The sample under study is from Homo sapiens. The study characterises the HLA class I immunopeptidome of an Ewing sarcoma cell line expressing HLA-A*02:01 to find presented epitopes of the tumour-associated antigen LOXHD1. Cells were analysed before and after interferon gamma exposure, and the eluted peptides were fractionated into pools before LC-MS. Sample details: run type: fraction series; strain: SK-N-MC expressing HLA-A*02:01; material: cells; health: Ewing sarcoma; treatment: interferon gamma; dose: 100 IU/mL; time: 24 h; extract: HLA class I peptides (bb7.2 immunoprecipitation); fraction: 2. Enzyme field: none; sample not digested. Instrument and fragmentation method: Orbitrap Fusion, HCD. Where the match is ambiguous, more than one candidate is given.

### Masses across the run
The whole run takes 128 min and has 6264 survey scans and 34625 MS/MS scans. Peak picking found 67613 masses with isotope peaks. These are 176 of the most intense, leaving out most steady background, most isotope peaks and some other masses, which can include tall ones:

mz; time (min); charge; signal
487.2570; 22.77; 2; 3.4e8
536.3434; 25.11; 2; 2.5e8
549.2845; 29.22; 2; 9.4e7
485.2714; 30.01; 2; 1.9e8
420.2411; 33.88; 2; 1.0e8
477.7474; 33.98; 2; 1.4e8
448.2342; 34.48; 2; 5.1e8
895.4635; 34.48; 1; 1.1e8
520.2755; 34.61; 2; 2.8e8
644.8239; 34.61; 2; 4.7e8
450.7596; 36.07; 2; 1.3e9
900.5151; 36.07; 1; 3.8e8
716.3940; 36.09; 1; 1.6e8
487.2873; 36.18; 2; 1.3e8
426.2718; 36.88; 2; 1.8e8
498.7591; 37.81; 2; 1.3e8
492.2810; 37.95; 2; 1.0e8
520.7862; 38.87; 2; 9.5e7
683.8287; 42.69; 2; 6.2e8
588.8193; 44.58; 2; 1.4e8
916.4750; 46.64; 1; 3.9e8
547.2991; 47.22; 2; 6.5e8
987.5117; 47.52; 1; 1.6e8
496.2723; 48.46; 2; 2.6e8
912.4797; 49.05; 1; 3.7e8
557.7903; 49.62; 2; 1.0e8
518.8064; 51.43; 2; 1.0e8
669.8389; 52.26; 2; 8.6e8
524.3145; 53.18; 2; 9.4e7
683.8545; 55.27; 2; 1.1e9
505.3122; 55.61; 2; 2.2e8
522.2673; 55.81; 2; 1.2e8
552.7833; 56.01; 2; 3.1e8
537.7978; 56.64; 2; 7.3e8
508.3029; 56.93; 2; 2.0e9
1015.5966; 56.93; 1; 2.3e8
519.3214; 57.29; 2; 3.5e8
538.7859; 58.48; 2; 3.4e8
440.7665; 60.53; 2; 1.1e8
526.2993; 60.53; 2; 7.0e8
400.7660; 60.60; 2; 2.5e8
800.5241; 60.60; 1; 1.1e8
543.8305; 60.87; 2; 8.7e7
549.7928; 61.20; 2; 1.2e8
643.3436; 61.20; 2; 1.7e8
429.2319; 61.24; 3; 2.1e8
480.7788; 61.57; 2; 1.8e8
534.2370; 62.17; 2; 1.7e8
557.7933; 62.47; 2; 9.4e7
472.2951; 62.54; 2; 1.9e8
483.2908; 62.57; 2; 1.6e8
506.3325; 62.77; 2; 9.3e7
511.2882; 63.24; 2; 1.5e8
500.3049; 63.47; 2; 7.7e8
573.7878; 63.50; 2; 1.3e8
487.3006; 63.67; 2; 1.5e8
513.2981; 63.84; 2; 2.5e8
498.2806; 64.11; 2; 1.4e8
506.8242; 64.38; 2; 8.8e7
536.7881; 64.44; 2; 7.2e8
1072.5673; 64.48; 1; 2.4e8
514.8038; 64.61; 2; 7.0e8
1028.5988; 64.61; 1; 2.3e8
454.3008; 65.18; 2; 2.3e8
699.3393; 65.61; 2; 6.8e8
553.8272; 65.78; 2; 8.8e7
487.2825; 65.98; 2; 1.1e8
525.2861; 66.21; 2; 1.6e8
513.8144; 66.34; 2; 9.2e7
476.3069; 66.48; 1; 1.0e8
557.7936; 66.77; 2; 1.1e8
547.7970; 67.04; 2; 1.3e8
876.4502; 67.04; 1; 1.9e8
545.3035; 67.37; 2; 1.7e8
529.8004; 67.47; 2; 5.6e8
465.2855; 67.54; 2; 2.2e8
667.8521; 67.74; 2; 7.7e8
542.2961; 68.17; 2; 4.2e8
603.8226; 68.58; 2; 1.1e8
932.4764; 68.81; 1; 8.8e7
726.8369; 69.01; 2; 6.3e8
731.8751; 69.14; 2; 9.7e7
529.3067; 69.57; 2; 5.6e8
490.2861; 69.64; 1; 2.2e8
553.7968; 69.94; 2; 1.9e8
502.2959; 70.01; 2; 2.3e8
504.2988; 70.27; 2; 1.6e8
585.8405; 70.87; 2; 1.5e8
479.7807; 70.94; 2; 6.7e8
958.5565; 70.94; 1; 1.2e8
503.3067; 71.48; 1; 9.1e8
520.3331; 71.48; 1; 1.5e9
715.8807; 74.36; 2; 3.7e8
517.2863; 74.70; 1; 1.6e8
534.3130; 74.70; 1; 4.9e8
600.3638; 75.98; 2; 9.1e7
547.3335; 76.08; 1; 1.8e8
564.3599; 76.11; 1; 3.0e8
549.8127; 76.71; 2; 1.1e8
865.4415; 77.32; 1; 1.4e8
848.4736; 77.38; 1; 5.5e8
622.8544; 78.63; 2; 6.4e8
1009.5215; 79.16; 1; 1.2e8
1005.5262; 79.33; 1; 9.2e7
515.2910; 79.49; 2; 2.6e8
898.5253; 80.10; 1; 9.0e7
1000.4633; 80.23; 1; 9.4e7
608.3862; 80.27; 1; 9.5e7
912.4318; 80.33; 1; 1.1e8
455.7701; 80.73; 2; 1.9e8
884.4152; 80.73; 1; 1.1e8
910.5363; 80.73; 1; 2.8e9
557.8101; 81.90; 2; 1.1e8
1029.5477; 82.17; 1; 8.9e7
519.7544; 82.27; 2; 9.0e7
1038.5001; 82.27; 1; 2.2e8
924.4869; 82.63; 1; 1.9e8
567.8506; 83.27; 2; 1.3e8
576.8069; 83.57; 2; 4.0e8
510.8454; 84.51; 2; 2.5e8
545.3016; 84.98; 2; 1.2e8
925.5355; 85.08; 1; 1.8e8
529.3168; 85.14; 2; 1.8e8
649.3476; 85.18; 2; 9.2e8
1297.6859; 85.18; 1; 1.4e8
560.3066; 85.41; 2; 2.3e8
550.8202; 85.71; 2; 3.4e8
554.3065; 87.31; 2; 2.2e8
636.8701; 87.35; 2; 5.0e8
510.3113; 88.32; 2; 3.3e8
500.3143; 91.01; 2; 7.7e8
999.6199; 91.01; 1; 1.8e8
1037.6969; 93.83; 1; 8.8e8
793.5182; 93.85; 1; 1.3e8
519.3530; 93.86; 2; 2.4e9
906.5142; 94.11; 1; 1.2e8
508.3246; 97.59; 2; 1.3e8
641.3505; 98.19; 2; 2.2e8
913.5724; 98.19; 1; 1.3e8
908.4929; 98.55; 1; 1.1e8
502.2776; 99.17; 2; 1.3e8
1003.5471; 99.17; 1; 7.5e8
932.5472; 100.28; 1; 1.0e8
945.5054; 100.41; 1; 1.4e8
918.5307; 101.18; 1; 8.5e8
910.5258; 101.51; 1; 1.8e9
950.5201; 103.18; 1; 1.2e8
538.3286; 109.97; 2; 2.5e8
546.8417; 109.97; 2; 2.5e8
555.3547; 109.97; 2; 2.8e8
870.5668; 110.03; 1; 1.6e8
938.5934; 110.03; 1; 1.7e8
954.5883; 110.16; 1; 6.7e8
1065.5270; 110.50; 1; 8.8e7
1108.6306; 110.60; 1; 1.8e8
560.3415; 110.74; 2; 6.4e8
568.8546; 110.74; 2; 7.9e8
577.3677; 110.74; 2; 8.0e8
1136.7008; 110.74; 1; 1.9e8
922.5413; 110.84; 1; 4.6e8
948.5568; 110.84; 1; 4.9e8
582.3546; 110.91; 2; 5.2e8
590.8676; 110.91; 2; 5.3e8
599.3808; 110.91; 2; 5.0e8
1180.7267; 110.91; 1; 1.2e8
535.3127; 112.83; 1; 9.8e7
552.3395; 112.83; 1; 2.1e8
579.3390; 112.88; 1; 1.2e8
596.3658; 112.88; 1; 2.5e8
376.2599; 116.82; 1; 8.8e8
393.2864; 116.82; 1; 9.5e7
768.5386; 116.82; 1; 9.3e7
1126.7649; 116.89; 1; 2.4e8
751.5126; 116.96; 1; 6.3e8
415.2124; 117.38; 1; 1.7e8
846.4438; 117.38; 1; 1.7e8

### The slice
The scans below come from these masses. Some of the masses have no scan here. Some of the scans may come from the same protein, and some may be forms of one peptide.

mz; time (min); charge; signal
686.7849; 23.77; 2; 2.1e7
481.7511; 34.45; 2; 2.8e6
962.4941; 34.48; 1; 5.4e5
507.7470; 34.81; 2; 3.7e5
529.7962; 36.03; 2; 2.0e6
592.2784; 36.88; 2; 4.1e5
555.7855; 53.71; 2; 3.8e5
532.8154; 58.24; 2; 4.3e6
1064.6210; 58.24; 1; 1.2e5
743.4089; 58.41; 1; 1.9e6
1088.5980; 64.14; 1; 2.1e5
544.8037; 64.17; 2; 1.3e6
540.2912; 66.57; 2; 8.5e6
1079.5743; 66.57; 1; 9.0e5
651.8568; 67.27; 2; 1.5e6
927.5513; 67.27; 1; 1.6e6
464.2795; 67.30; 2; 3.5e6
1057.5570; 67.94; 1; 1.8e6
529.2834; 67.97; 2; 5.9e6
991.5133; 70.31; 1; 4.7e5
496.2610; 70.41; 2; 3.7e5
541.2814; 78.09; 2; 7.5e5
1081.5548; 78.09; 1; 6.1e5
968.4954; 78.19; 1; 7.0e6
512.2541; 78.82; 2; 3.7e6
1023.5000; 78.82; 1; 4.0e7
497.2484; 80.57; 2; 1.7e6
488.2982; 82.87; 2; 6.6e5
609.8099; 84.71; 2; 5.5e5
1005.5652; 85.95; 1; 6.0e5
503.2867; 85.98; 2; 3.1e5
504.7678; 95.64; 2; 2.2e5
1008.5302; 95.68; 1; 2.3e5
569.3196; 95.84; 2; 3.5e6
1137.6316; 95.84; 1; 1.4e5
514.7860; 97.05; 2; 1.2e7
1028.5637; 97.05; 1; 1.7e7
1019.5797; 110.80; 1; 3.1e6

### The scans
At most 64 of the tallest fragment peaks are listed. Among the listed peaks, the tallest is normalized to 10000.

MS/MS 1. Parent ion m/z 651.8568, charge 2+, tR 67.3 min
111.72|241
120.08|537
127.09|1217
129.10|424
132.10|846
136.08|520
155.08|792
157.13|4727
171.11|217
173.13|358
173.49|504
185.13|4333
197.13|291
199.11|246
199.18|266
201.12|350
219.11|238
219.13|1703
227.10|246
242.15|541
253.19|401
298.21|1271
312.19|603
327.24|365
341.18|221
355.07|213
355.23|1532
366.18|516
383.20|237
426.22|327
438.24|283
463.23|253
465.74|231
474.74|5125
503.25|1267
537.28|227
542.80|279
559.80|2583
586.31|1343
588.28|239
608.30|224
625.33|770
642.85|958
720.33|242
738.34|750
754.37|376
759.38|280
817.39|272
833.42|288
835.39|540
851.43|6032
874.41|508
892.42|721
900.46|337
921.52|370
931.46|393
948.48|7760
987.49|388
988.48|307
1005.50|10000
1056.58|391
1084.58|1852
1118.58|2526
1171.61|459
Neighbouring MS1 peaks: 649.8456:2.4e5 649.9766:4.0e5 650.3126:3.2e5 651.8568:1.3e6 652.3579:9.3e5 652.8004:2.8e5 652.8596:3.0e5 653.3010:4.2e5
Likeliest peptide: ALLGPPERSYSL (99%)
Annotated peaks:
1005.50: y9
948.48: y8
851.43: y7
474.74: y8++
157.13: a2
185.13: b2
559.80: y10++
1118.58: y10
1084.58: b10
219.13: y2
355.23: b4
586.31: b11++
298.21: b3
503.25: y9++
127.09: internal GP-CO
642.85: parent-H2O++
132.10: y1
155.08: internal GP
625.33: y5
136.08: immonium Y
1171.61: b11
931.46: y8-NH3
1056.58: a10
987.49: y9-H2O
754.37: y6
921.52: b9
327.24: a4
201.12: y2-H2O
426.22: y7++
988.48: y9-NH3
833.42: y7-H2O
542.80: b10++
199.11: internal PE-CO
227.10: internal PE
720.33: internal PERSYS
383.20: internal PER
465.74: y8-H2O++
608.30: y5-NH3
171.11: internal LG

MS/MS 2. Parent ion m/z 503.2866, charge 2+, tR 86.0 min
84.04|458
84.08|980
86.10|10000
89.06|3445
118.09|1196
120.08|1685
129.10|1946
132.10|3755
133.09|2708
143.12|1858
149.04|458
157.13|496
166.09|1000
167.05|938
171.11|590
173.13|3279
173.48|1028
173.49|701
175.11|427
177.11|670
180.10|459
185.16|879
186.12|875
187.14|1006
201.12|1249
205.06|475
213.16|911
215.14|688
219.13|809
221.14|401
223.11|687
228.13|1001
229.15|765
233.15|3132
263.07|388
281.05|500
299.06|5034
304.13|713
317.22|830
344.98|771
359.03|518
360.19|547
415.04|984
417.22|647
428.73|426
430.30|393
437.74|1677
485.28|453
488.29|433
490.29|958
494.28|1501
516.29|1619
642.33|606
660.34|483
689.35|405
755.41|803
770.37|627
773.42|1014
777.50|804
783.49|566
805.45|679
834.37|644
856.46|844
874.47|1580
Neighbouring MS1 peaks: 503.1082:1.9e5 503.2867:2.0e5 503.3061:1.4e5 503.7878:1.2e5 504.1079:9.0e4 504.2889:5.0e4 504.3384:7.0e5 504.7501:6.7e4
Likeliest peptide: VLM(+15.99)GVGSLTL (99%)
Annotated peaks:
86.10: immonium L/I
132.10: y1
233.15: y2
516.29: b5
874.47: b9
494.28: parent-H2O++
773.42: b8
490.29: y5
213.16: b2
185.16: a2
856.46: b9-H2O
755.41: b8-H2O
304.13: internal M(+15.99)GV
215.14: y2-H2O
417.22: b4
642.33: b7-H2O
360.19: b3
660.34: b7
488.29: a5

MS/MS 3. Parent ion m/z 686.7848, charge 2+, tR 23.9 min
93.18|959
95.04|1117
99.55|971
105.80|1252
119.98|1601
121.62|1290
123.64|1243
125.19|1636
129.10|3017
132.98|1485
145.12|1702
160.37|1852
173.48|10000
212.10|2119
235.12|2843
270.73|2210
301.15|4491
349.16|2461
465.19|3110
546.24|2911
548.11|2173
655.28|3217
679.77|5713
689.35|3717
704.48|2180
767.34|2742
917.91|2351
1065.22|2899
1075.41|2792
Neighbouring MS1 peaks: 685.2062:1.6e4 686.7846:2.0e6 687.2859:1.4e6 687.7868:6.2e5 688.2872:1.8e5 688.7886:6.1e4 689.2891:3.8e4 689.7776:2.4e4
Likeliest peptide: none found

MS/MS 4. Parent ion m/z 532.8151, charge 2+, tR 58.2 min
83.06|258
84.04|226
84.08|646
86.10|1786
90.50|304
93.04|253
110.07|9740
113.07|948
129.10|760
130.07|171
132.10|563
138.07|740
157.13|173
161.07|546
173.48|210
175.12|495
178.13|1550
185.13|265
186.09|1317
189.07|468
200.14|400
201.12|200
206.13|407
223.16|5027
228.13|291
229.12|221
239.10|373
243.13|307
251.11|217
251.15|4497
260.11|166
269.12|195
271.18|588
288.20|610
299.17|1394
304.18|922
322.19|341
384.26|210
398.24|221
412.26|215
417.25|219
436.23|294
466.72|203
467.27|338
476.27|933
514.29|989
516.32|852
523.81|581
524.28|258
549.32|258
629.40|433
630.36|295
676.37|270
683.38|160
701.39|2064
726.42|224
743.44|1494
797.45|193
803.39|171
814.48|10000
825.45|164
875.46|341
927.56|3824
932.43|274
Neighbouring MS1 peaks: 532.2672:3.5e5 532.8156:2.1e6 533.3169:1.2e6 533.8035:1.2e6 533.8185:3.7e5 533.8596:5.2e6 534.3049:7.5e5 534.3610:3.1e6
Likeliest peptide: HLANIVERL (99%)
Annotated peaks:
814.48: y7
110.07: immonium H
223.16: a2
251.15: b2
927.56: y8
86.10: immonium L/I
743.44: y6
299.17: internal LAN
186.09: internal AN
304.18: b3-H2O
516.32: y4
288.20: y2
271.18: y2-NH3
523.81: parent-H2O++
132.10: y1
629.40: y5
200.14: internal NI-CO
322.19: b3
467.27: b8++
436.23: b4
228.13: internal NI
185.13: internal LA
549.32: b5
84.04: immonium E-H2O
726.42: y6-NH3
398.24: internal ANIV
229.12: internal VE
417.25: y3
412.26: internal LANI
201.12: internal VE-CO
797.45: y7-NH3
157.13: internal LA-CO
Likely interfering peptide: GMAQKTWEL, 2+, precursor 532.27. Ions: b2 189.07, b3 260.11, y5 676.37, b7 803.39, y7 875.46, b8 932.43

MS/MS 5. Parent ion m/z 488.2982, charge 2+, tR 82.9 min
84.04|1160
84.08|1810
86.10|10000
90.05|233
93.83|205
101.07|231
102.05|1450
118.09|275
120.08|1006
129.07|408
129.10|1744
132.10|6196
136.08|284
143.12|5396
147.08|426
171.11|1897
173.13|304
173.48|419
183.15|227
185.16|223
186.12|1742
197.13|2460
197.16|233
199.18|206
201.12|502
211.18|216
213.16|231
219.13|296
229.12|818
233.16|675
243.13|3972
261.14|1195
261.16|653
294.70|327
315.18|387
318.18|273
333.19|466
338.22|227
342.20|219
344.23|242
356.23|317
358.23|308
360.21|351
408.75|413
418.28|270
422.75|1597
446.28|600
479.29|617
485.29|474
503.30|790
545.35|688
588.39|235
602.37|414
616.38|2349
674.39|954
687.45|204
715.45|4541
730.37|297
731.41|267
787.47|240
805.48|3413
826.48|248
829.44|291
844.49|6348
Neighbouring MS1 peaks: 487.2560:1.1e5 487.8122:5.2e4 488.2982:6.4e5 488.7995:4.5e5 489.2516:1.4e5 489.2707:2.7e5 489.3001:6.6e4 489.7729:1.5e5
Likeliest peptide: GIGKFIVEI (99%)
Annotated peaks:
86.10: immonium L/I
844.49: b8
132.10: y1
143.12: a2
715.45: b7
243.13: y2-H2O
805.48: y7
616.38: b6
171.11: b2
84.08: immonium K-NH3
186.12: internal GK
422.75: b8++
102.05: immonium E
261.14: y2
84.04: immonium E-H2O
120.08: immonium F
229.12: internal VE
503.30: b5
233.16: internal FI-CO
261.16: internal FI
479.29: parent-H2O++
446.28: internal IGKF
201.12: internal VE-CO
485.29: b5-H2O
333.19: internal GKF
360.21: y3
356.23: b4
358.23: b7++
826.48: b8-H2O
787.47: y7-H2O
588.39: a6
213.16: internal IV
338.22: b4-H2O
185.16: internal IV-CO
342.20: y3-H2O
687.45: a7

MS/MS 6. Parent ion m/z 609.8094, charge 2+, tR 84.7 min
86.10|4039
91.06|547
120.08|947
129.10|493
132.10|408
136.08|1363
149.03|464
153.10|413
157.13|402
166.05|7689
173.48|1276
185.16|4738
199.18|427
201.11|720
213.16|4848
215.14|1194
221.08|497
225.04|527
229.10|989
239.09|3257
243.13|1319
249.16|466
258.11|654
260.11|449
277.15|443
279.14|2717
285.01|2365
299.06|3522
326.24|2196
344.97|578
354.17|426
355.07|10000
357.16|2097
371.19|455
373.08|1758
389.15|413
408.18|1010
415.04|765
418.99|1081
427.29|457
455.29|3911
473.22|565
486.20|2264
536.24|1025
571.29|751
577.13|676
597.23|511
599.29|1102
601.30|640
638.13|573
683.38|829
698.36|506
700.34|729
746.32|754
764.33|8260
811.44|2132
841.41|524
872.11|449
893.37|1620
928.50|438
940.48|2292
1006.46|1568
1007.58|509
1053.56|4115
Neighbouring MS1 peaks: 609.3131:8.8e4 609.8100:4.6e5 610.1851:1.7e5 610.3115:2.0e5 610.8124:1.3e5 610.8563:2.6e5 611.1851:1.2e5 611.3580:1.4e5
Likeliest peptide: VILEPMQELM(+15.99) (99%)
Annotated peaks:
764.33: y6
166.05: y1
213.16: b2
185.16: a2
1053.56: b9
86.10: immonium L/I
455.29: b4
279.14: y2
940.48: b8
486.20: internal EPMQ
326.24: b3
811.44: b7
357.16: internal PMQ
893.37: y7
1006.46: y8
243.13: internal LE
215.14: y2-CH4SO
599.29: internal PMQEL
536.24: y4
408.18: y3
229.10: internal PM
683.38: b6
746.32: y6-H2O
700.34: y6-CH4SO
201.11: internal PM-CO
258.11: internal QE
601.30: parent-NH3++
427.29: a4
371.19: internal QEL
260.11: internal MQ
389.15: internal MQE

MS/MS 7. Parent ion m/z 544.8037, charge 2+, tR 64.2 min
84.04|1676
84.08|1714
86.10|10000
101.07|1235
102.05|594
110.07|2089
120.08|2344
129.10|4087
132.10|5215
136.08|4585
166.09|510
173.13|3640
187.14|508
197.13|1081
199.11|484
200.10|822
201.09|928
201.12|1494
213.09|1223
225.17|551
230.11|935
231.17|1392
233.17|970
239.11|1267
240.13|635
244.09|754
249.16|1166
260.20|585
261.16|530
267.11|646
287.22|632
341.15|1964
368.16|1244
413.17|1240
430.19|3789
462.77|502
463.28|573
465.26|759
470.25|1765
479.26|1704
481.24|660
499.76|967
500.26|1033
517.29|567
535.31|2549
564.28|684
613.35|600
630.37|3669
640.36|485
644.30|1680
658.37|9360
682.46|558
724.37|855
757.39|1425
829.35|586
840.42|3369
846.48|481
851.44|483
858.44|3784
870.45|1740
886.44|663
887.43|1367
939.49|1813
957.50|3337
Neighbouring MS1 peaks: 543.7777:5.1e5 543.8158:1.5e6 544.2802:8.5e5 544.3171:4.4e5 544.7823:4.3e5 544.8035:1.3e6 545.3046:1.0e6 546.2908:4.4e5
Likeliest peptide: YITHEITVL (98%)
Annotated peaks:
86.10: immonium L/I
132.10: y1
136.08: immonium Y
858.44: b7
840.42: b7-H2O
957.50: b8
110.07: immonium H
939.49: b8-H2O
470.25: b8-H2O++
479.26: b8++
644.30: b5
84.04: immonium E-H2O
757.39: b6
231.17: y2
368.16: internal THE
249.16: a2
481.24: internal ITHE
102.05: immonium E
463.28: y8++

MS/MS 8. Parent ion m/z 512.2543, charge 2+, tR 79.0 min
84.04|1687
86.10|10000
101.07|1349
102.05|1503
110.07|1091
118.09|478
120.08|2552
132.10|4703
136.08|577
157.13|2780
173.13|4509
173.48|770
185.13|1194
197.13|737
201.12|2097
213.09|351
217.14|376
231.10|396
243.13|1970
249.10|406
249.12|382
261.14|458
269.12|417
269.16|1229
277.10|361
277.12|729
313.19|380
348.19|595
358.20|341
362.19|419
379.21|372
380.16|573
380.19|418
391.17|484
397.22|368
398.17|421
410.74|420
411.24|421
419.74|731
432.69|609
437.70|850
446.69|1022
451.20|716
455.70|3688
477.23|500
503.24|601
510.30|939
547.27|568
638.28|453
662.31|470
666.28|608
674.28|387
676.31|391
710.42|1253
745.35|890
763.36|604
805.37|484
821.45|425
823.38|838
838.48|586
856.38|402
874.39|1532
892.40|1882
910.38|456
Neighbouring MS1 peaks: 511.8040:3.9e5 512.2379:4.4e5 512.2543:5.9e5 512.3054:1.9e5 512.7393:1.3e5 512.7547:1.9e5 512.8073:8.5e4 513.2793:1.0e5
Likeliest peptide: SIFEGGATEL (99%)
Annotated peaks:
86.10: immonium L/I
132.10: y1
173.13: a2
120.08: immonium F
201.12: b2
243.13: y2-H2O
892.40: b9
84.04: immonium E-H2O
874.39: b9-H2O
102.05: immonium E
745.35: b8-H2O
823.38: y8
277.12: internal FE
763.36: b8
348.19: b3
547.27: y6
477.23: b4
805.37: y8-H2O
662.31: b7
261.14: y2
362.19: y3
231.10: internal TE
676.31: y7
249.12: internal FE-CO
213.09: internal TE-H2O
Likely interfering peptide: ALQSLLQHL, 2+, precursor 511.80. Ions: b2 185.13, y2 269.16, b3 313.19, y3 397.22, y4 510.30, y6 710.42, y7 838.48

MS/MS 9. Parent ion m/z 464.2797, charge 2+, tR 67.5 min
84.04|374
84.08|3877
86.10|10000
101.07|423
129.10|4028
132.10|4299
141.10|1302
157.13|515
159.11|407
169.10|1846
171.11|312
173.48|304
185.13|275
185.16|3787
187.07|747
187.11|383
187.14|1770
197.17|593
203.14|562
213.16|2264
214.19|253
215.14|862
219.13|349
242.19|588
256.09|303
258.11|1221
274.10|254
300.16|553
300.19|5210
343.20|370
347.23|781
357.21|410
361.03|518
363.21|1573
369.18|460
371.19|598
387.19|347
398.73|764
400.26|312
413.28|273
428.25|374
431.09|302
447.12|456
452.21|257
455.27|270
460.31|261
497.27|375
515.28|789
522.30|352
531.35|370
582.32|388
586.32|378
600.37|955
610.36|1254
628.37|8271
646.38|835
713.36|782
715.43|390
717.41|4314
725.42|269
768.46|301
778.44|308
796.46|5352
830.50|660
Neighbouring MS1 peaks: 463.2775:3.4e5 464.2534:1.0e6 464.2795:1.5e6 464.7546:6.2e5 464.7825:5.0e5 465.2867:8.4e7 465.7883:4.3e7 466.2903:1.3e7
Likeliest peptide: KISEGLPAL (90%); TTKPSLPAI (10%)
More than one sequence is compatible with the scan.
Annotated peaks (top candidate):
86.10: immonium L/I
628.37: b6
796.46: b8
300.19: y3
132.10: y1
84.08: immonium K-NH3
169.10: internal PA
363.21: b7++
141.10: internal PA-CO
610.36: b6-H2O
600.37: a6
515.28: b5
398.73: b8++
187.07: internal EG
242.19: b2
203.14: y2
300.16: internal EGL
497.27: b5-H2O
84.04: immonium E-H2O
387.19: internal ISEG
171.11: internal GL
778.44: b8-H2O
256.09: internal SEG-H2O
768.46: a8
185.13: y2-H2O
413.28: y4
455.27: parent-H2O++
725.42: b7
274.10: internal SEG
214.19: a2

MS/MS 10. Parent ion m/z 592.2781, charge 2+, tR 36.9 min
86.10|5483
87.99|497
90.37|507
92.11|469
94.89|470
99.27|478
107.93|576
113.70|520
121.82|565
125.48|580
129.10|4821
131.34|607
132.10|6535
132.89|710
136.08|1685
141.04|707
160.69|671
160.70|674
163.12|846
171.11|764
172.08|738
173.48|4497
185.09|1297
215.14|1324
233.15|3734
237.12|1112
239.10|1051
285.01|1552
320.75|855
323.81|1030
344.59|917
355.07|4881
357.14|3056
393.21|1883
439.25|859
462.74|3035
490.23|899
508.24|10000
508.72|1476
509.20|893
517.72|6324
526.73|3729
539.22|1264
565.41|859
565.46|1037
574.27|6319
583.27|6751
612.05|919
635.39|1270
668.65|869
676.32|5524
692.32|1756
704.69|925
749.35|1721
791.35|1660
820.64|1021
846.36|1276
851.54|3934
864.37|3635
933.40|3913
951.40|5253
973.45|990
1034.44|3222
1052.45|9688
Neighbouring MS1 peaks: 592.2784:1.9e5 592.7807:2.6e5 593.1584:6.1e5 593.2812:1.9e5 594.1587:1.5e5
Likeliest peptide: KTYDPSGDSTL (99%)
Annotated peaks:
508.24: b4
1052.45: b10
583.27: parent-H2O++
132.10: y1
517.72: b10-H2O++
676.32: y7
86.10: immonium L/I
951.40: b9
933.40: b9-H2O
233.15: y2
526.73: b10++
864.37: b8
1034.44: b10-H2O
357.14: internal DPSG
393.21: b3
692.32: b6
749.35: b7
136.08: immonium Y
791.35: y8
215.14: y2-H2O
185.09: internal PS
846.36: b8-H2O
490.23: b4-H2O

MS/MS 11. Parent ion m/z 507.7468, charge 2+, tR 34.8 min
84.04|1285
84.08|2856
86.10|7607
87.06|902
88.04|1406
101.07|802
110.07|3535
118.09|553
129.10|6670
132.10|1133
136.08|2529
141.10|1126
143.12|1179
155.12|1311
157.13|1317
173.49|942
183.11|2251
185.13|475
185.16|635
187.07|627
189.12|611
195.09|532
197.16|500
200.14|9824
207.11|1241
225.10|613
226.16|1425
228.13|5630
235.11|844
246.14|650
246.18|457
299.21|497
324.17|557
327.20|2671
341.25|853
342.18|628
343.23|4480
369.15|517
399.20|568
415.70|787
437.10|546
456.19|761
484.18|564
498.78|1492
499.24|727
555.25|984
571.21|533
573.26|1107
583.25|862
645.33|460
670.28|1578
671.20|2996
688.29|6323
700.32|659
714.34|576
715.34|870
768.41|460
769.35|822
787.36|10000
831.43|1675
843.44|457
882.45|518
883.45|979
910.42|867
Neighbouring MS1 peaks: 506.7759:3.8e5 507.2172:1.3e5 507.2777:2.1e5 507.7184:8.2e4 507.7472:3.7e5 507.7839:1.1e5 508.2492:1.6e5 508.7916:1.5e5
Likeliest peptide: NLVDSSGHSV (99%)
Annotated peaks:
787.36: y8
200.14: a2
86.10: immonium L/I
688.29: y7
228.13: b2
110.07: immonium H
327.20: b3
670.28: y7-H2O
88.04: immonium D
573.26: y6
555.25: y6-H2O
87.06: a1
769.35: y8-H2O
342.18: y3
225.10: internal HS
399.20: y4
324.17: y3-H2O
118.09: y1
195.09: internal GH
369.15: internal SSGH
299.21: a3

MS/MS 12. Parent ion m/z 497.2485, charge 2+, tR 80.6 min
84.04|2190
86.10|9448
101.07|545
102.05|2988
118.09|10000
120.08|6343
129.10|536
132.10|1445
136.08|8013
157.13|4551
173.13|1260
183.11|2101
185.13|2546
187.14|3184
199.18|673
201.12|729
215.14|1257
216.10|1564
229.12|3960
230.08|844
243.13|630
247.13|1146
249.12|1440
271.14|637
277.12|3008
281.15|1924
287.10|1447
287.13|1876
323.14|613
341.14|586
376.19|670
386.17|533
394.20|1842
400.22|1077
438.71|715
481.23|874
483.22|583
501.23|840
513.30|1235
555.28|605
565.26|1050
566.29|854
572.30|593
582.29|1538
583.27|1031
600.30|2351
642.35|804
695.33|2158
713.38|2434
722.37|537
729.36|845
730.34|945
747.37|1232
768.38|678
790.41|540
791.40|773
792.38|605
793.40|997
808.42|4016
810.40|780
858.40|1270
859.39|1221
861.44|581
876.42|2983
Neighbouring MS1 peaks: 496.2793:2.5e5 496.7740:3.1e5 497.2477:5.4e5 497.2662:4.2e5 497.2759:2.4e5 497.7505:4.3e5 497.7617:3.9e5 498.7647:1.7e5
Likeliest peptide: TIDNGVFEV (99%)
Annotated peaks:
118.09: y1
86.10: immonium L/I
120.08: immonium F
229.12: y2-H2O
187.14: a2
277.12: internal FE
102.05: immonium E
600.30: b6
84.04: immonium E-H2O
394.20: y3
582.29: b6-H2O
287.10: internal DNG
249.12: internal FE-CO
858.40: b8-H2O
215.14: b2
747.37: b7
859.39: b8-NH3
247.13: y2
583.27: b6-NH3
730.34: b7-NH3
729.36: b7-H2O
230.08: internal DN
501.23: b5
376.19: y3-H2O
271.14: internal NGV
572.30: a6
483.22: b5-H2O
386.17: internal DNGV

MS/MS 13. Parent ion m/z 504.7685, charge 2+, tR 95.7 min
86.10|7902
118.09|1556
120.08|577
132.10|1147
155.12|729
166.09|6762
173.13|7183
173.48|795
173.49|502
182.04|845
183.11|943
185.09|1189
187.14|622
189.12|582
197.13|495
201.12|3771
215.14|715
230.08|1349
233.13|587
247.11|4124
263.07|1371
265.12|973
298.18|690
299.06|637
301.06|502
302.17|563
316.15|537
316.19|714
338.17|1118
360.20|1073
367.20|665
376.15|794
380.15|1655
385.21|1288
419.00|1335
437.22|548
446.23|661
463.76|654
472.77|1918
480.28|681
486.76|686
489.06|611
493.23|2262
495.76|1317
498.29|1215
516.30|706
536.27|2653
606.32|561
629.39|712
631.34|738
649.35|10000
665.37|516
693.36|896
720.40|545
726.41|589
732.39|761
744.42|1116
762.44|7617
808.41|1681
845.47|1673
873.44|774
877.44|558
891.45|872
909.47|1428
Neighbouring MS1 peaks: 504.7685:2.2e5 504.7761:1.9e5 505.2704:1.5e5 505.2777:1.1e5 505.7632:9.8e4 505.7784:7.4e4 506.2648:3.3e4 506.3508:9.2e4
Likeliest peptide: SLTTILDM(+15.99)V (99%)
Annotated peaks:
86.10: immonium L/I
173.13: a2
247.11: y2-H2O
201.12: b2
493.23: y4
472.77: parent-CH4SO++
808.41: y7
380.15: y3
118.09: y1
495.76: parent-H2O++
385.21: b4-H2O
498.29: b5-H2O
744.42: b7
265.12: y2
183.11: b2-H2O
891.45: b8
376.15: internal LDM(+15.99)
873.44: b8-H2O
316.19: internal LTT
629.39: b6
516.30: b5
298.18: internal LTT-H2O
726.41: b7-H2O
302.17: b3
606.32: y5
316.15: y3-CH4SO

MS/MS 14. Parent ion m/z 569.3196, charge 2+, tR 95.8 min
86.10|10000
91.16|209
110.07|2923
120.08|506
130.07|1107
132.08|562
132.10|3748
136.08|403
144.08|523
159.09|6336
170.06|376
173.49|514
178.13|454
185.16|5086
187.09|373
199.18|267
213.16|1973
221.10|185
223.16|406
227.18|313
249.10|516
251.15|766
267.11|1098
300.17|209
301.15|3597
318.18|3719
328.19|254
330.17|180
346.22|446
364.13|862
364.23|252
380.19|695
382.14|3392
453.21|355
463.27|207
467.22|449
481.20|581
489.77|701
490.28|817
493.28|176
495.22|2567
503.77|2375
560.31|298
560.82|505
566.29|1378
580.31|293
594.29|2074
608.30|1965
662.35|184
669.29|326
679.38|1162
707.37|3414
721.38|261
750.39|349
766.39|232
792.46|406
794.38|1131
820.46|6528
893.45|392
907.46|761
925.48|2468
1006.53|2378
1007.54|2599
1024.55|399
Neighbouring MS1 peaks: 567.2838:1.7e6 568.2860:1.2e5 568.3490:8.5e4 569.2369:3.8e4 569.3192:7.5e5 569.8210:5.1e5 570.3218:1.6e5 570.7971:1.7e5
Likeliest peptide: LVDEHLLWL (99%)
Annotated peaks:
86.10: immonium L/I
820.46: b7
159.09: immonium W
185.16: a2
132.10: y1
318.18: y2
707.37: b6
382.14: internal DEH
110.07: immonium H
1007.54: b8 13C
495.22: internal DEHL
925.48: y7
1006.53: b8
503.77: b8++
594.29: b5
213.16: b2
566.29: a5
679.38: a6
267.11: internal EH
364.13: internal DEH-H2O
251.15: internal HL
907.46: y7-H2O
380.19: internal EHL
481.20: internal VDEH
249.10: internal EH-H2O
792.46: a7
223.16: internal HL-CO
1024.55: y8
227.18: internal LL
560.31: parent-H2O++
199.18: internal LL-CO
328.19: b3
364.23: internal HLL
300.17: y2-H2O
493.28: internal EHLL

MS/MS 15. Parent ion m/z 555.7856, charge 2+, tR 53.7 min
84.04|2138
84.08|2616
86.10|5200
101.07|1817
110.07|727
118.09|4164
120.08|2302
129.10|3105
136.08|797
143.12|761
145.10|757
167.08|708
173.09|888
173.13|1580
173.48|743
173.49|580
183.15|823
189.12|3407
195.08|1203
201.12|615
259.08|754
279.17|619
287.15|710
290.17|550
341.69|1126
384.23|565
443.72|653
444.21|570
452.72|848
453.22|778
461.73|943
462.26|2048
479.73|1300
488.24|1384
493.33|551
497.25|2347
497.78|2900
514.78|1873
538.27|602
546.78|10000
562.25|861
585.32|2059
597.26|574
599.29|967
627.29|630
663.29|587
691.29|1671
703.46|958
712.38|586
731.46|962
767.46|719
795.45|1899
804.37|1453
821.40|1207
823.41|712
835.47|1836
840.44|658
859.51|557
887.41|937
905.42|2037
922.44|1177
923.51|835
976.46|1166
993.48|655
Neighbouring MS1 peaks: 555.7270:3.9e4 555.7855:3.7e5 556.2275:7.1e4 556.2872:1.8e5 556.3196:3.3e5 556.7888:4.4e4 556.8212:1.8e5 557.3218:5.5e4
Likeliest peptide: QM(+15.99)FRELTAV (85%)
Annotated peaks:
546.78: parent-H2O++
86.10: immonium L/I
118.09: y1
189.12: y2
497.25: b8++
120.08: immonium F
84.04: immonium E-H2O
905.42: b7-NH3
835.47: y7
101.07: a1
691.29: b5-NH3
804.37: b6-NH3
488.24: b8-H2O++
821.40: b6
922.44: b7
976.46: b8-NH3
461.73: b7++
173.09: internal TA
562.25: b4-NH3
452.72: b7-H2O++
453.22: b7-NH3++
145.10: internal TA-CO
259.08: b2-NH3
993.48: b8
290.17: y3

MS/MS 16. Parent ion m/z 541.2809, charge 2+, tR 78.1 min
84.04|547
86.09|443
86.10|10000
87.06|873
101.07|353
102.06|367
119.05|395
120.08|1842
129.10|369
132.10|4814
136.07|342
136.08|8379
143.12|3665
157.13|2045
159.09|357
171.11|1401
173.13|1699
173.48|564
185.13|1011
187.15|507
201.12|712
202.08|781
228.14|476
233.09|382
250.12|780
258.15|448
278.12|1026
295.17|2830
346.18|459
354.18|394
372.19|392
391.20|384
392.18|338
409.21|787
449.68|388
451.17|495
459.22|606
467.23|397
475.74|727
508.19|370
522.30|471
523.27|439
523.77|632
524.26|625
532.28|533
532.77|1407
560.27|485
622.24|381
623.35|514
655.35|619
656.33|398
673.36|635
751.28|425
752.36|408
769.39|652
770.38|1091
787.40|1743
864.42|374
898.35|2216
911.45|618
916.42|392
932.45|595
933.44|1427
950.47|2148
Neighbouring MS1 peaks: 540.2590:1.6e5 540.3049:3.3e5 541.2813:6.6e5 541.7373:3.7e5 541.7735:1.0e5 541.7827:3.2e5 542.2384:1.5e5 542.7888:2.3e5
Likeliest peptide: GLSNSTLNYL (99%)
Annotated peaks:
86.10: immonium L/I
136.08: immonium Y
132.10: y1
143.12: a2
295.17: y2
950.47: b9
787.40: b8
173.13: internal LS-CO
933.44: b9-NH3
532.77: parent-NH3++
171.11: b2
770.38: b8-NH3
278.12: internal NY
87.06: immonium N
409.21: y3
202.08: internal SN
250.12: internal NY-CO
201.12: internal LS
769.39: b8-H2O
673.36: b7
655.35: b7-H2O
911.45: y8
459.22: b5
932.45: b9-H2O
532.28: parent-H2O++
623.35: y5
560.27: b6
228.14: internal LN
522.30: y4
258.15: b3
656.33: b7-NH3
354.18: b4-H2O
372.19: b4
391.20: y3-H2O
392.18: y3-NH3

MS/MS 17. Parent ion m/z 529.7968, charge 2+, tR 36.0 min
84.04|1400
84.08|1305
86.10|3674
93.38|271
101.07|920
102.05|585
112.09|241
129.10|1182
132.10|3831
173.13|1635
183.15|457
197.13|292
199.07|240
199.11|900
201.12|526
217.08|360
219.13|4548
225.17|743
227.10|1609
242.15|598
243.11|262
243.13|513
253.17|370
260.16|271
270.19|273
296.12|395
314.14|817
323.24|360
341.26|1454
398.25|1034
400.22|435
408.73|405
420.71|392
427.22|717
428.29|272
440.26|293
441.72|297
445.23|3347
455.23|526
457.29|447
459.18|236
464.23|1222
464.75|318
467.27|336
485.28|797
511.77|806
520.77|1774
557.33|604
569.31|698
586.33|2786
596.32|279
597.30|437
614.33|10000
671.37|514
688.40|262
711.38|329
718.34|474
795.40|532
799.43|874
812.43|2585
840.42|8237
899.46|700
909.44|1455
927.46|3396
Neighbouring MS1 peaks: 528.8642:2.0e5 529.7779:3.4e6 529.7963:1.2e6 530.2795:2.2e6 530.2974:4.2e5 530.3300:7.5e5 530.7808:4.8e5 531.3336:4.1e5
Likeliest peptide: KLVSENQQL (99%)
Annotated peaks:
132.10: y1
86.10: immonium L/I
341.26: b3
84.04: immonium E-H2O
84.08: immonium K-NH3
101.07: immonium Q
799.43: b7
557.33: b5
242.15: y2-H2O
102.05: immonium E
671.37: b6
243.13: y2-NH3
718.34: y6
400.22: b7++
323.24: b3-H2O
428.29: b4
260.16: y2
Likely interfering peptide: RLQSEPESI, 2+, precursor 529.78. Ions: y2 219.13, b2 270.19, b3 398.25, y4 445.23, b4 485.28, b5 614.33, b6 711.38, b7 840.42, b8 927.46

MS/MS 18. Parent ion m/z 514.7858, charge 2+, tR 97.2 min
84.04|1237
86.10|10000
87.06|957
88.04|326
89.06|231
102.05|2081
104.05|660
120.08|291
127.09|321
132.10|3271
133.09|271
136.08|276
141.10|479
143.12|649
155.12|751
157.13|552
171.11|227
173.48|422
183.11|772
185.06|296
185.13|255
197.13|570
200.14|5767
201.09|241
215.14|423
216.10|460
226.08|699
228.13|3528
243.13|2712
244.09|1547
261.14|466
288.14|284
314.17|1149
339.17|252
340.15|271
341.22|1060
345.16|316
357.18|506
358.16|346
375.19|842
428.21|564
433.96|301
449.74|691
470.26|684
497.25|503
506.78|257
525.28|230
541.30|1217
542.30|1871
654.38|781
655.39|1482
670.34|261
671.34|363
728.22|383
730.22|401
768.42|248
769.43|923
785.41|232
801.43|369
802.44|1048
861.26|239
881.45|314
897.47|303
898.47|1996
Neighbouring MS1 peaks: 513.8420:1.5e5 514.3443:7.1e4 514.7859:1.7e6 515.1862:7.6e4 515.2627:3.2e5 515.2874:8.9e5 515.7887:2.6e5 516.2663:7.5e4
Likeliest peptide: NIIEAINEL (99%)
Annotated peaks:
86.10: immonium L/I
200.14: a2
228.13: b2
132.10: y1
243.13: y2-H2O
102.05: immonium E
244.09: internal NE
84.04: immonium E-H2O
541.30: b5
314.17: internal IEA
341.22: b3
87.06: a1
375.19: y3
654.38: b6
226.08: internal NE-H2O
470.26: b4
428.21: internal EAIN
157.13: internal AI-CO
357.18: y3-H2O
261.14: y2
216.10: internal NE-CO
801.43: y7
358.16: y3-NH3
897.47: b8
670.34: y6-H2O
185.13: internal AI
768.42: b7
201.09: internal EA

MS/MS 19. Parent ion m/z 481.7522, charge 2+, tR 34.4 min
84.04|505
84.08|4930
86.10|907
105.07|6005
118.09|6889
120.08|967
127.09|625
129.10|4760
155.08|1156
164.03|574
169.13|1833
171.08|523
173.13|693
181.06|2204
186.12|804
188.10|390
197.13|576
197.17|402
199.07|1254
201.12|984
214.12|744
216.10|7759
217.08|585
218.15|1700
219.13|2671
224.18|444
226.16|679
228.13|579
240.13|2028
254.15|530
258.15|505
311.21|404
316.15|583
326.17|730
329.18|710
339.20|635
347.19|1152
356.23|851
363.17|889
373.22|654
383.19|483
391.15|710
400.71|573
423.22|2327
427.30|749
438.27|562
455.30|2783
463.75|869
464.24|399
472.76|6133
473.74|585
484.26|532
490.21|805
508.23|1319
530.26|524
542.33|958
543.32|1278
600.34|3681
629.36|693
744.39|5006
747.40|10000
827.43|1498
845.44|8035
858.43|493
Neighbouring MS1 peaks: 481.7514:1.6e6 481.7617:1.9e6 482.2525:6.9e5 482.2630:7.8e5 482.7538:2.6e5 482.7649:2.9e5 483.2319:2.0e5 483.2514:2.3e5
Likeliest peptide: SQFGPVEKA (99%)
Annotated peaks:
747.40: y7
216.10: b2
84.08: immonium K-NH3
600.34: y6
218.15: y2
543.32: y5
199.07: b2-NH3
347.19: y3
201.12: y2-NH3
120.08: immonium F
363.17: b3
326.17: internal PVE
329.18: y3-H2O
254.15: internal GPV
84.04: immonium E-H2O
858.43: y8-NH3
383.19: internal GPVE
188.10: a2
Likely interfering peptide: KLNVSSDTV, 2+, precursor 481.76. Ions: y1 118.09, y2 219.13, b3 356.23, b4 455.30, y5 508.23, b5 542.33, b6 629.36, b7 744.39, b8 845.44

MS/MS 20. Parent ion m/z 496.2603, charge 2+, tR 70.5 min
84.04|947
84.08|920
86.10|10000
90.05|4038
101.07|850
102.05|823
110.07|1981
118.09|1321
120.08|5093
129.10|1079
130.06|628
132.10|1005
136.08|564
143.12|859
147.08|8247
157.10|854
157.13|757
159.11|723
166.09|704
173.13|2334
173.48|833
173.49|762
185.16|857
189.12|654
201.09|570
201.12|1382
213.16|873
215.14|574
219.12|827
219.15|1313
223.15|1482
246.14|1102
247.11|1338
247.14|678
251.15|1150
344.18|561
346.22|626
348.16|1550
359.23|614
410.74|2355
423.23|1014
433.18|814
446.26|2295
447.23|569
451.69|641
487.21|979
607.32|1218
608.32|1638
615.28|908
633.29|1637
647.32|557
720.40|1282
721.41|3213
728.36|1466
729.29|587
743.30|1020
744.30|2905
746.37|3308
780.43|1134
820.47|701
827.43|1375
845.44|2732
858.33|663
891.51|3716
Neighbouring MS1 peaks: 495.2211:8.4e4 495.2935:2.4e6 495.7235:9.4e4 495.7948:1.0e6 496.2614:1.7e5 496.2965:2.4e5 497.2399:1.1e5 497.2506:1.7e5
Likeliest peptide: TVM(+15.99)VGELVGA (99%)
Annotated peaks:
86.10: immonium L/I
147.08: y2
90.05: y1
746.37: b7
845.44: b8
173.13: a2
633.29: b6
348.16: b3
728.36: b7-H2O
201.12: b2
827.43: b8-H2O
247.11: internal VM(+15.99)
246.14: y3
129.10: internal VG-CO
84.04: immonium E-H2O
615.28: b6-H2O
213.16: internal LV
185.16: internal LV-CO
157.10: internal VG
219.12: internal VM(+15.99)-CO
102.05: immonium E
433.18: internal M(+15.99)VGE
359.23: y4
447.23: b4

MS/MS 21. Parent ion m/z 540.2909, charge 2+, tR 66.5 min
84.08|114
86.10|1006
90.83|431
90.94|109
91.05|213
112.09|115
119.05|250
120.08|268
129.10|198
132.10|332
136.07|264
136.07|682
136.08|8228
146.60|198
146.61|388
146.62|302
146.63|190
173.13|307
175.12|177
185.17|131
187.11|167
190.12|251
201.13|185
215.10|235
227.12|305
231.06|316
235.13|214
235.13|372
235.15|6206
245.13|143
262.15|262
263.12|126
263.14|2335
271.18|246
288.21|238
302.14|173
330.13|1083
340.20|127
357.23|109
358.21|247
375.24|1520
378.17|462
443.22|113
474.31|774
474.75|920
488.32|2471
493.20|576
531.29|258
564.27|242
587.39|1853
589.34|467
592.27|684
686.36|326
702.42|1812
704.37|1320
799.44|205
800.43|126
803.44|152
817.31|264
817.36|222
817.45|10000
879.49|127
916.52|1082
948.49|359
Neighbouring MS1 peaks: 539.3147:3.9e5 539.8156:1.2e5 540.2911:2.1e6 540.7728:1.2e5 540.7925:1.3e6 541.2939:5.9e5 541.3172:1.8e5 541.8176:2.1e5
Likeliest peptide: YVDDVISRI (99%)
Annotated peaks:
817.45: y7
136.08: immonium Y
235.15: a2
488.32: y4
263.14: b2
587.39: y5
702.42: y6
375.24: y3
330.13: internal VDD
916.52: y8
86.10: immonium L/I
474.75: b8++
592.27: b5
493.20: b4
378.17: b3
948.49: b8
132.10: y1
231.06: internal DD
173.13: internal IS-CO
531.29: parent-H2O++
358.21: y3-NH3
271.18: y2-NH3
564.27: a5
288.21: y2
215.10: internal VD
799.44: y7-H2O
201.13: internal IS
187.11: internal VD-CO
112.09: immonium R-NH3
443.22: internal DDVI
357.23: y3-H2O

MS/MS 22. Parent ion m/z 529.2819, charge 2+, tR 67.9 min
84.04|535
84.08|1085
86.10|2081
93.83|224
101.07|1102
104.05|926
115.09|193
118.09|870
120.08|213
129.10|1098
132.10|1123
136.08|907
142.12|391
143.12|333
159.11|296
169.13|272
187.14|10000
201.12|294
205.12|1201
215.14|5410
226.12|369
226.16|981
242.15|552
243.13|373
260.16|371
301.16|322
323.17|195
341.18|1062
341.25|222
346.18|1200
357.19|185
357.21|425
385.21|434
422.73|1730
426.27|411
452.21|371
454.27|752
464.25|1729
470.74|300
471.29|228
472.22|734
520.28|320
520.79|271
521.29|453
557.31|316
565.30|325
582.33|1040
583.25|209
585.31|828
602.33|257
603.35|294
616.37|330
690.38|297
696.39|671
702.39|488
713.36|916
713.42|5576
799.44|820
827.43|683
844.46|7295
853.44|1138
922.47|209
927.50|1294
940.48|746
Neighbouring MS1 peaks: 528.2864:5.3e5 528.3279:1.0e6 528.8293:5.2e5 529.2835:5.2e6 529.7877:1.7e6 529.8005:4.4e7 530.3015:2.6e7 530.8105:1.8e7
Likeliest peptide: KIVDFSYSV (90%)
Annotated peaks:
86.10: immonium L/I
205.12: y2
853.44: b7
84.08: immonium K-NH3
136.08: immonium Y
118.09: y1
940.48: b8
520.28: parent-H2O++
470.74: b8++
690.38: b6
603.35: b5
341.25: b3
120.08: immonium F
922.47: b8-H2O
Likely interfering peptide: TIMPKDIQL, 2+, precursor 529.80. Ions: y1 132.10, b2 215.14, y2 260.16, b3 346.18, y5 616.37, y6 713.42, b7 799.44, y7 844.46, b8 927.50

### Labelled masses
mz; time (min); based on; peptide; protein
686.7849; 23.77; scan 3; no label; -
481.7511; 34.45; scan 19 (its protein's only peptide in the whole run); SQFGPVEKA; PSPC1 (rests on one peptide)
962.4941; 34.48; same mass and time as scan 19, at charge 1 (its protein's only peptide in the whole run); SQFGPVEKA; PSPC1 (rests on one peptide)
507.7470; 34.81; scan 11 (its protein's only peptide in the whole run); NLVDSSGHSV; NPAT (rests on one peptide)
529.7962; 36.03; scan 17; KLVSENQQL; CEP63
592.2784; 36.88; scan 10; KTYDPSGDSTL; NOP58
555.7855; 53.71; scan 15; QM(+15.99)FRELTAV; TRIM34
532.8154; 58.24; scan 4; HLANIVERL; TRIM34
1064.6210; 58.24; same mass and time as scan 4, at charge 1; HLANIVERL; TRIM34
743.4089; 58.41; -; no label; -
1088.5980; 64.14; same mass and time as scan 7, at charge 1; YITHEITVL; BUB1B
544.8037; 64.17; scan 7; YITHEITVL; BUB1B
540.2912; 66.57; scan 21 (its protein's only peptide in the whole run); YVDDVISRI; MED27 (rests on one peptide)
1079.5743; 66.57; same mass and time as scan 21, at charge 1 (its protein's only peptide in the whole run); YVDDVISRI; MED27 (rests on one peptide)
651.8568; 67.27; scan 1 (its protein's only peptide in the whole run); ALLGPPERSYSL; CMPK2 (rests on one peptide)
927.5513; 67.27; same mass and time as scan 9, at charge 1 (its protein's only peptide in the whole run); KISEGLPAL; C9 (rests on one peptide)
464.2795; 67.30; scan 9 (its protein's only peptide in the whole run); KISEGLPAL; C9 (rests on one peptide)
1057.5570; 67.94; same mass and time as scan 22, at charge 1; KIVDFSYSV; BUB1B
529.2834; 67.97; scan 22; KIVDFSYSV; BUB1B
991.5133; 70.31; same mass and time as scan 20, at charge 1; TVM(+15.99)VGELVGA; NOP58
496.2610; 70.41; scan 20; TVM(+15.99)VGELVGA; NOP58
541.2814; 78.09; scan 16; GLSNSTLNYL; LDB1
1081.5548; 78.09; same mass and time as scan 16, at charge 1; GLSNSTLNYL; LDB1
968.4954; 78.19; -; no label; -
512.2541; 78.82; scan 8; SIFEGGATEL; LDB1
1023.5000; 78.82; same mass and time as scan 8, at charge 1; SIFEGGATEL; LDB1
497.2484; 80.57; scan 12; TIDNGVFEV; HSPA5
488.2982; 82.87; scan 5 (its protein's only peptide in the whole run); GIGKFIVEI; ERGIC2 (rests on one peptide)
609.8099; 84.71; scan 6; VILEPMQELM(+15.99); LDB1 (or a close relative)
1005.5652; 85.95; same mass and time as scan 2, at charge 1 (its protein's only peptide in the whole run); VLM(+15.99)GVGSLTL; UBA7 (rests on one peptide)
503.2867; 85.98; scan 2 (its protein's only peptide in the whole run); VLM(+15.99)GVGSLTL; UBA7 (rests on one peptide)
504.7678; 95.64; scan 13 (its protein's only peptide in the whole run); SLTTILDM(+15.99)V; PTPDC1 (rests on one peptide)
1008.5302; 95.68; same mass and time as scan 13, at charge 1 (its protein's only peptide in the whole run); SLTTILDM(+15.99)V; PTPDC1 (rests on one peptide)
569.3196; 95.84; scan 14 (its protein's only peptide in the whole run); LVDEHLLWL; ADGRA2 (rests on one peptide)
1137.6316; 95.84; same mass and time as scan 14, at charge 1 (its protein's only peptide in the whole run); LVDEHLLWL; ADGRA2 (rests on one peptide)
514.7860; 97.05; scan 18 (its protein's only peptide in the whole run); NIIEAINEL; EIF2B2 (rests on one peptide)
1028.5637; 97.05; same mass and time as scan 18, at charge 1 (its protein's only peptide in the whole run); NIIEAINEL; EIF2B2 (rests on one peptide)
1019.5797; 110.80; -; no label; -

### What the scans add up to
- Scans 4 and 15: 2 peptides of E3 ubiquitin-protein ligase TRIM34 (TRIM34, Q9BYJ4). These scans cover residues 73-81 and 288-296 of its 488 residues.
- Scans 6, 8 and 16: 3 peptides of LIM domain-binding protein 1 (LDB1, Q86U70). These scans cover residues 130-139, 234-243 and 247-256 of its 411 residues. 1 of the peptides could also come from a close relative.
- Scans 7 and 22: 2 peptides of Mitotic checkpoint serine/threonine-protein kinase BUB1 beta (BUB1B, O60566). These scans cover residues 853-861 and 908-916 of its 1050 residues.
- Scans 10 and 20: 2 peptides of Nucleolar protein 58 (NOP58, Q9Y2X3). These scans cover residues 287-296 and 426-436 of its 529 residues.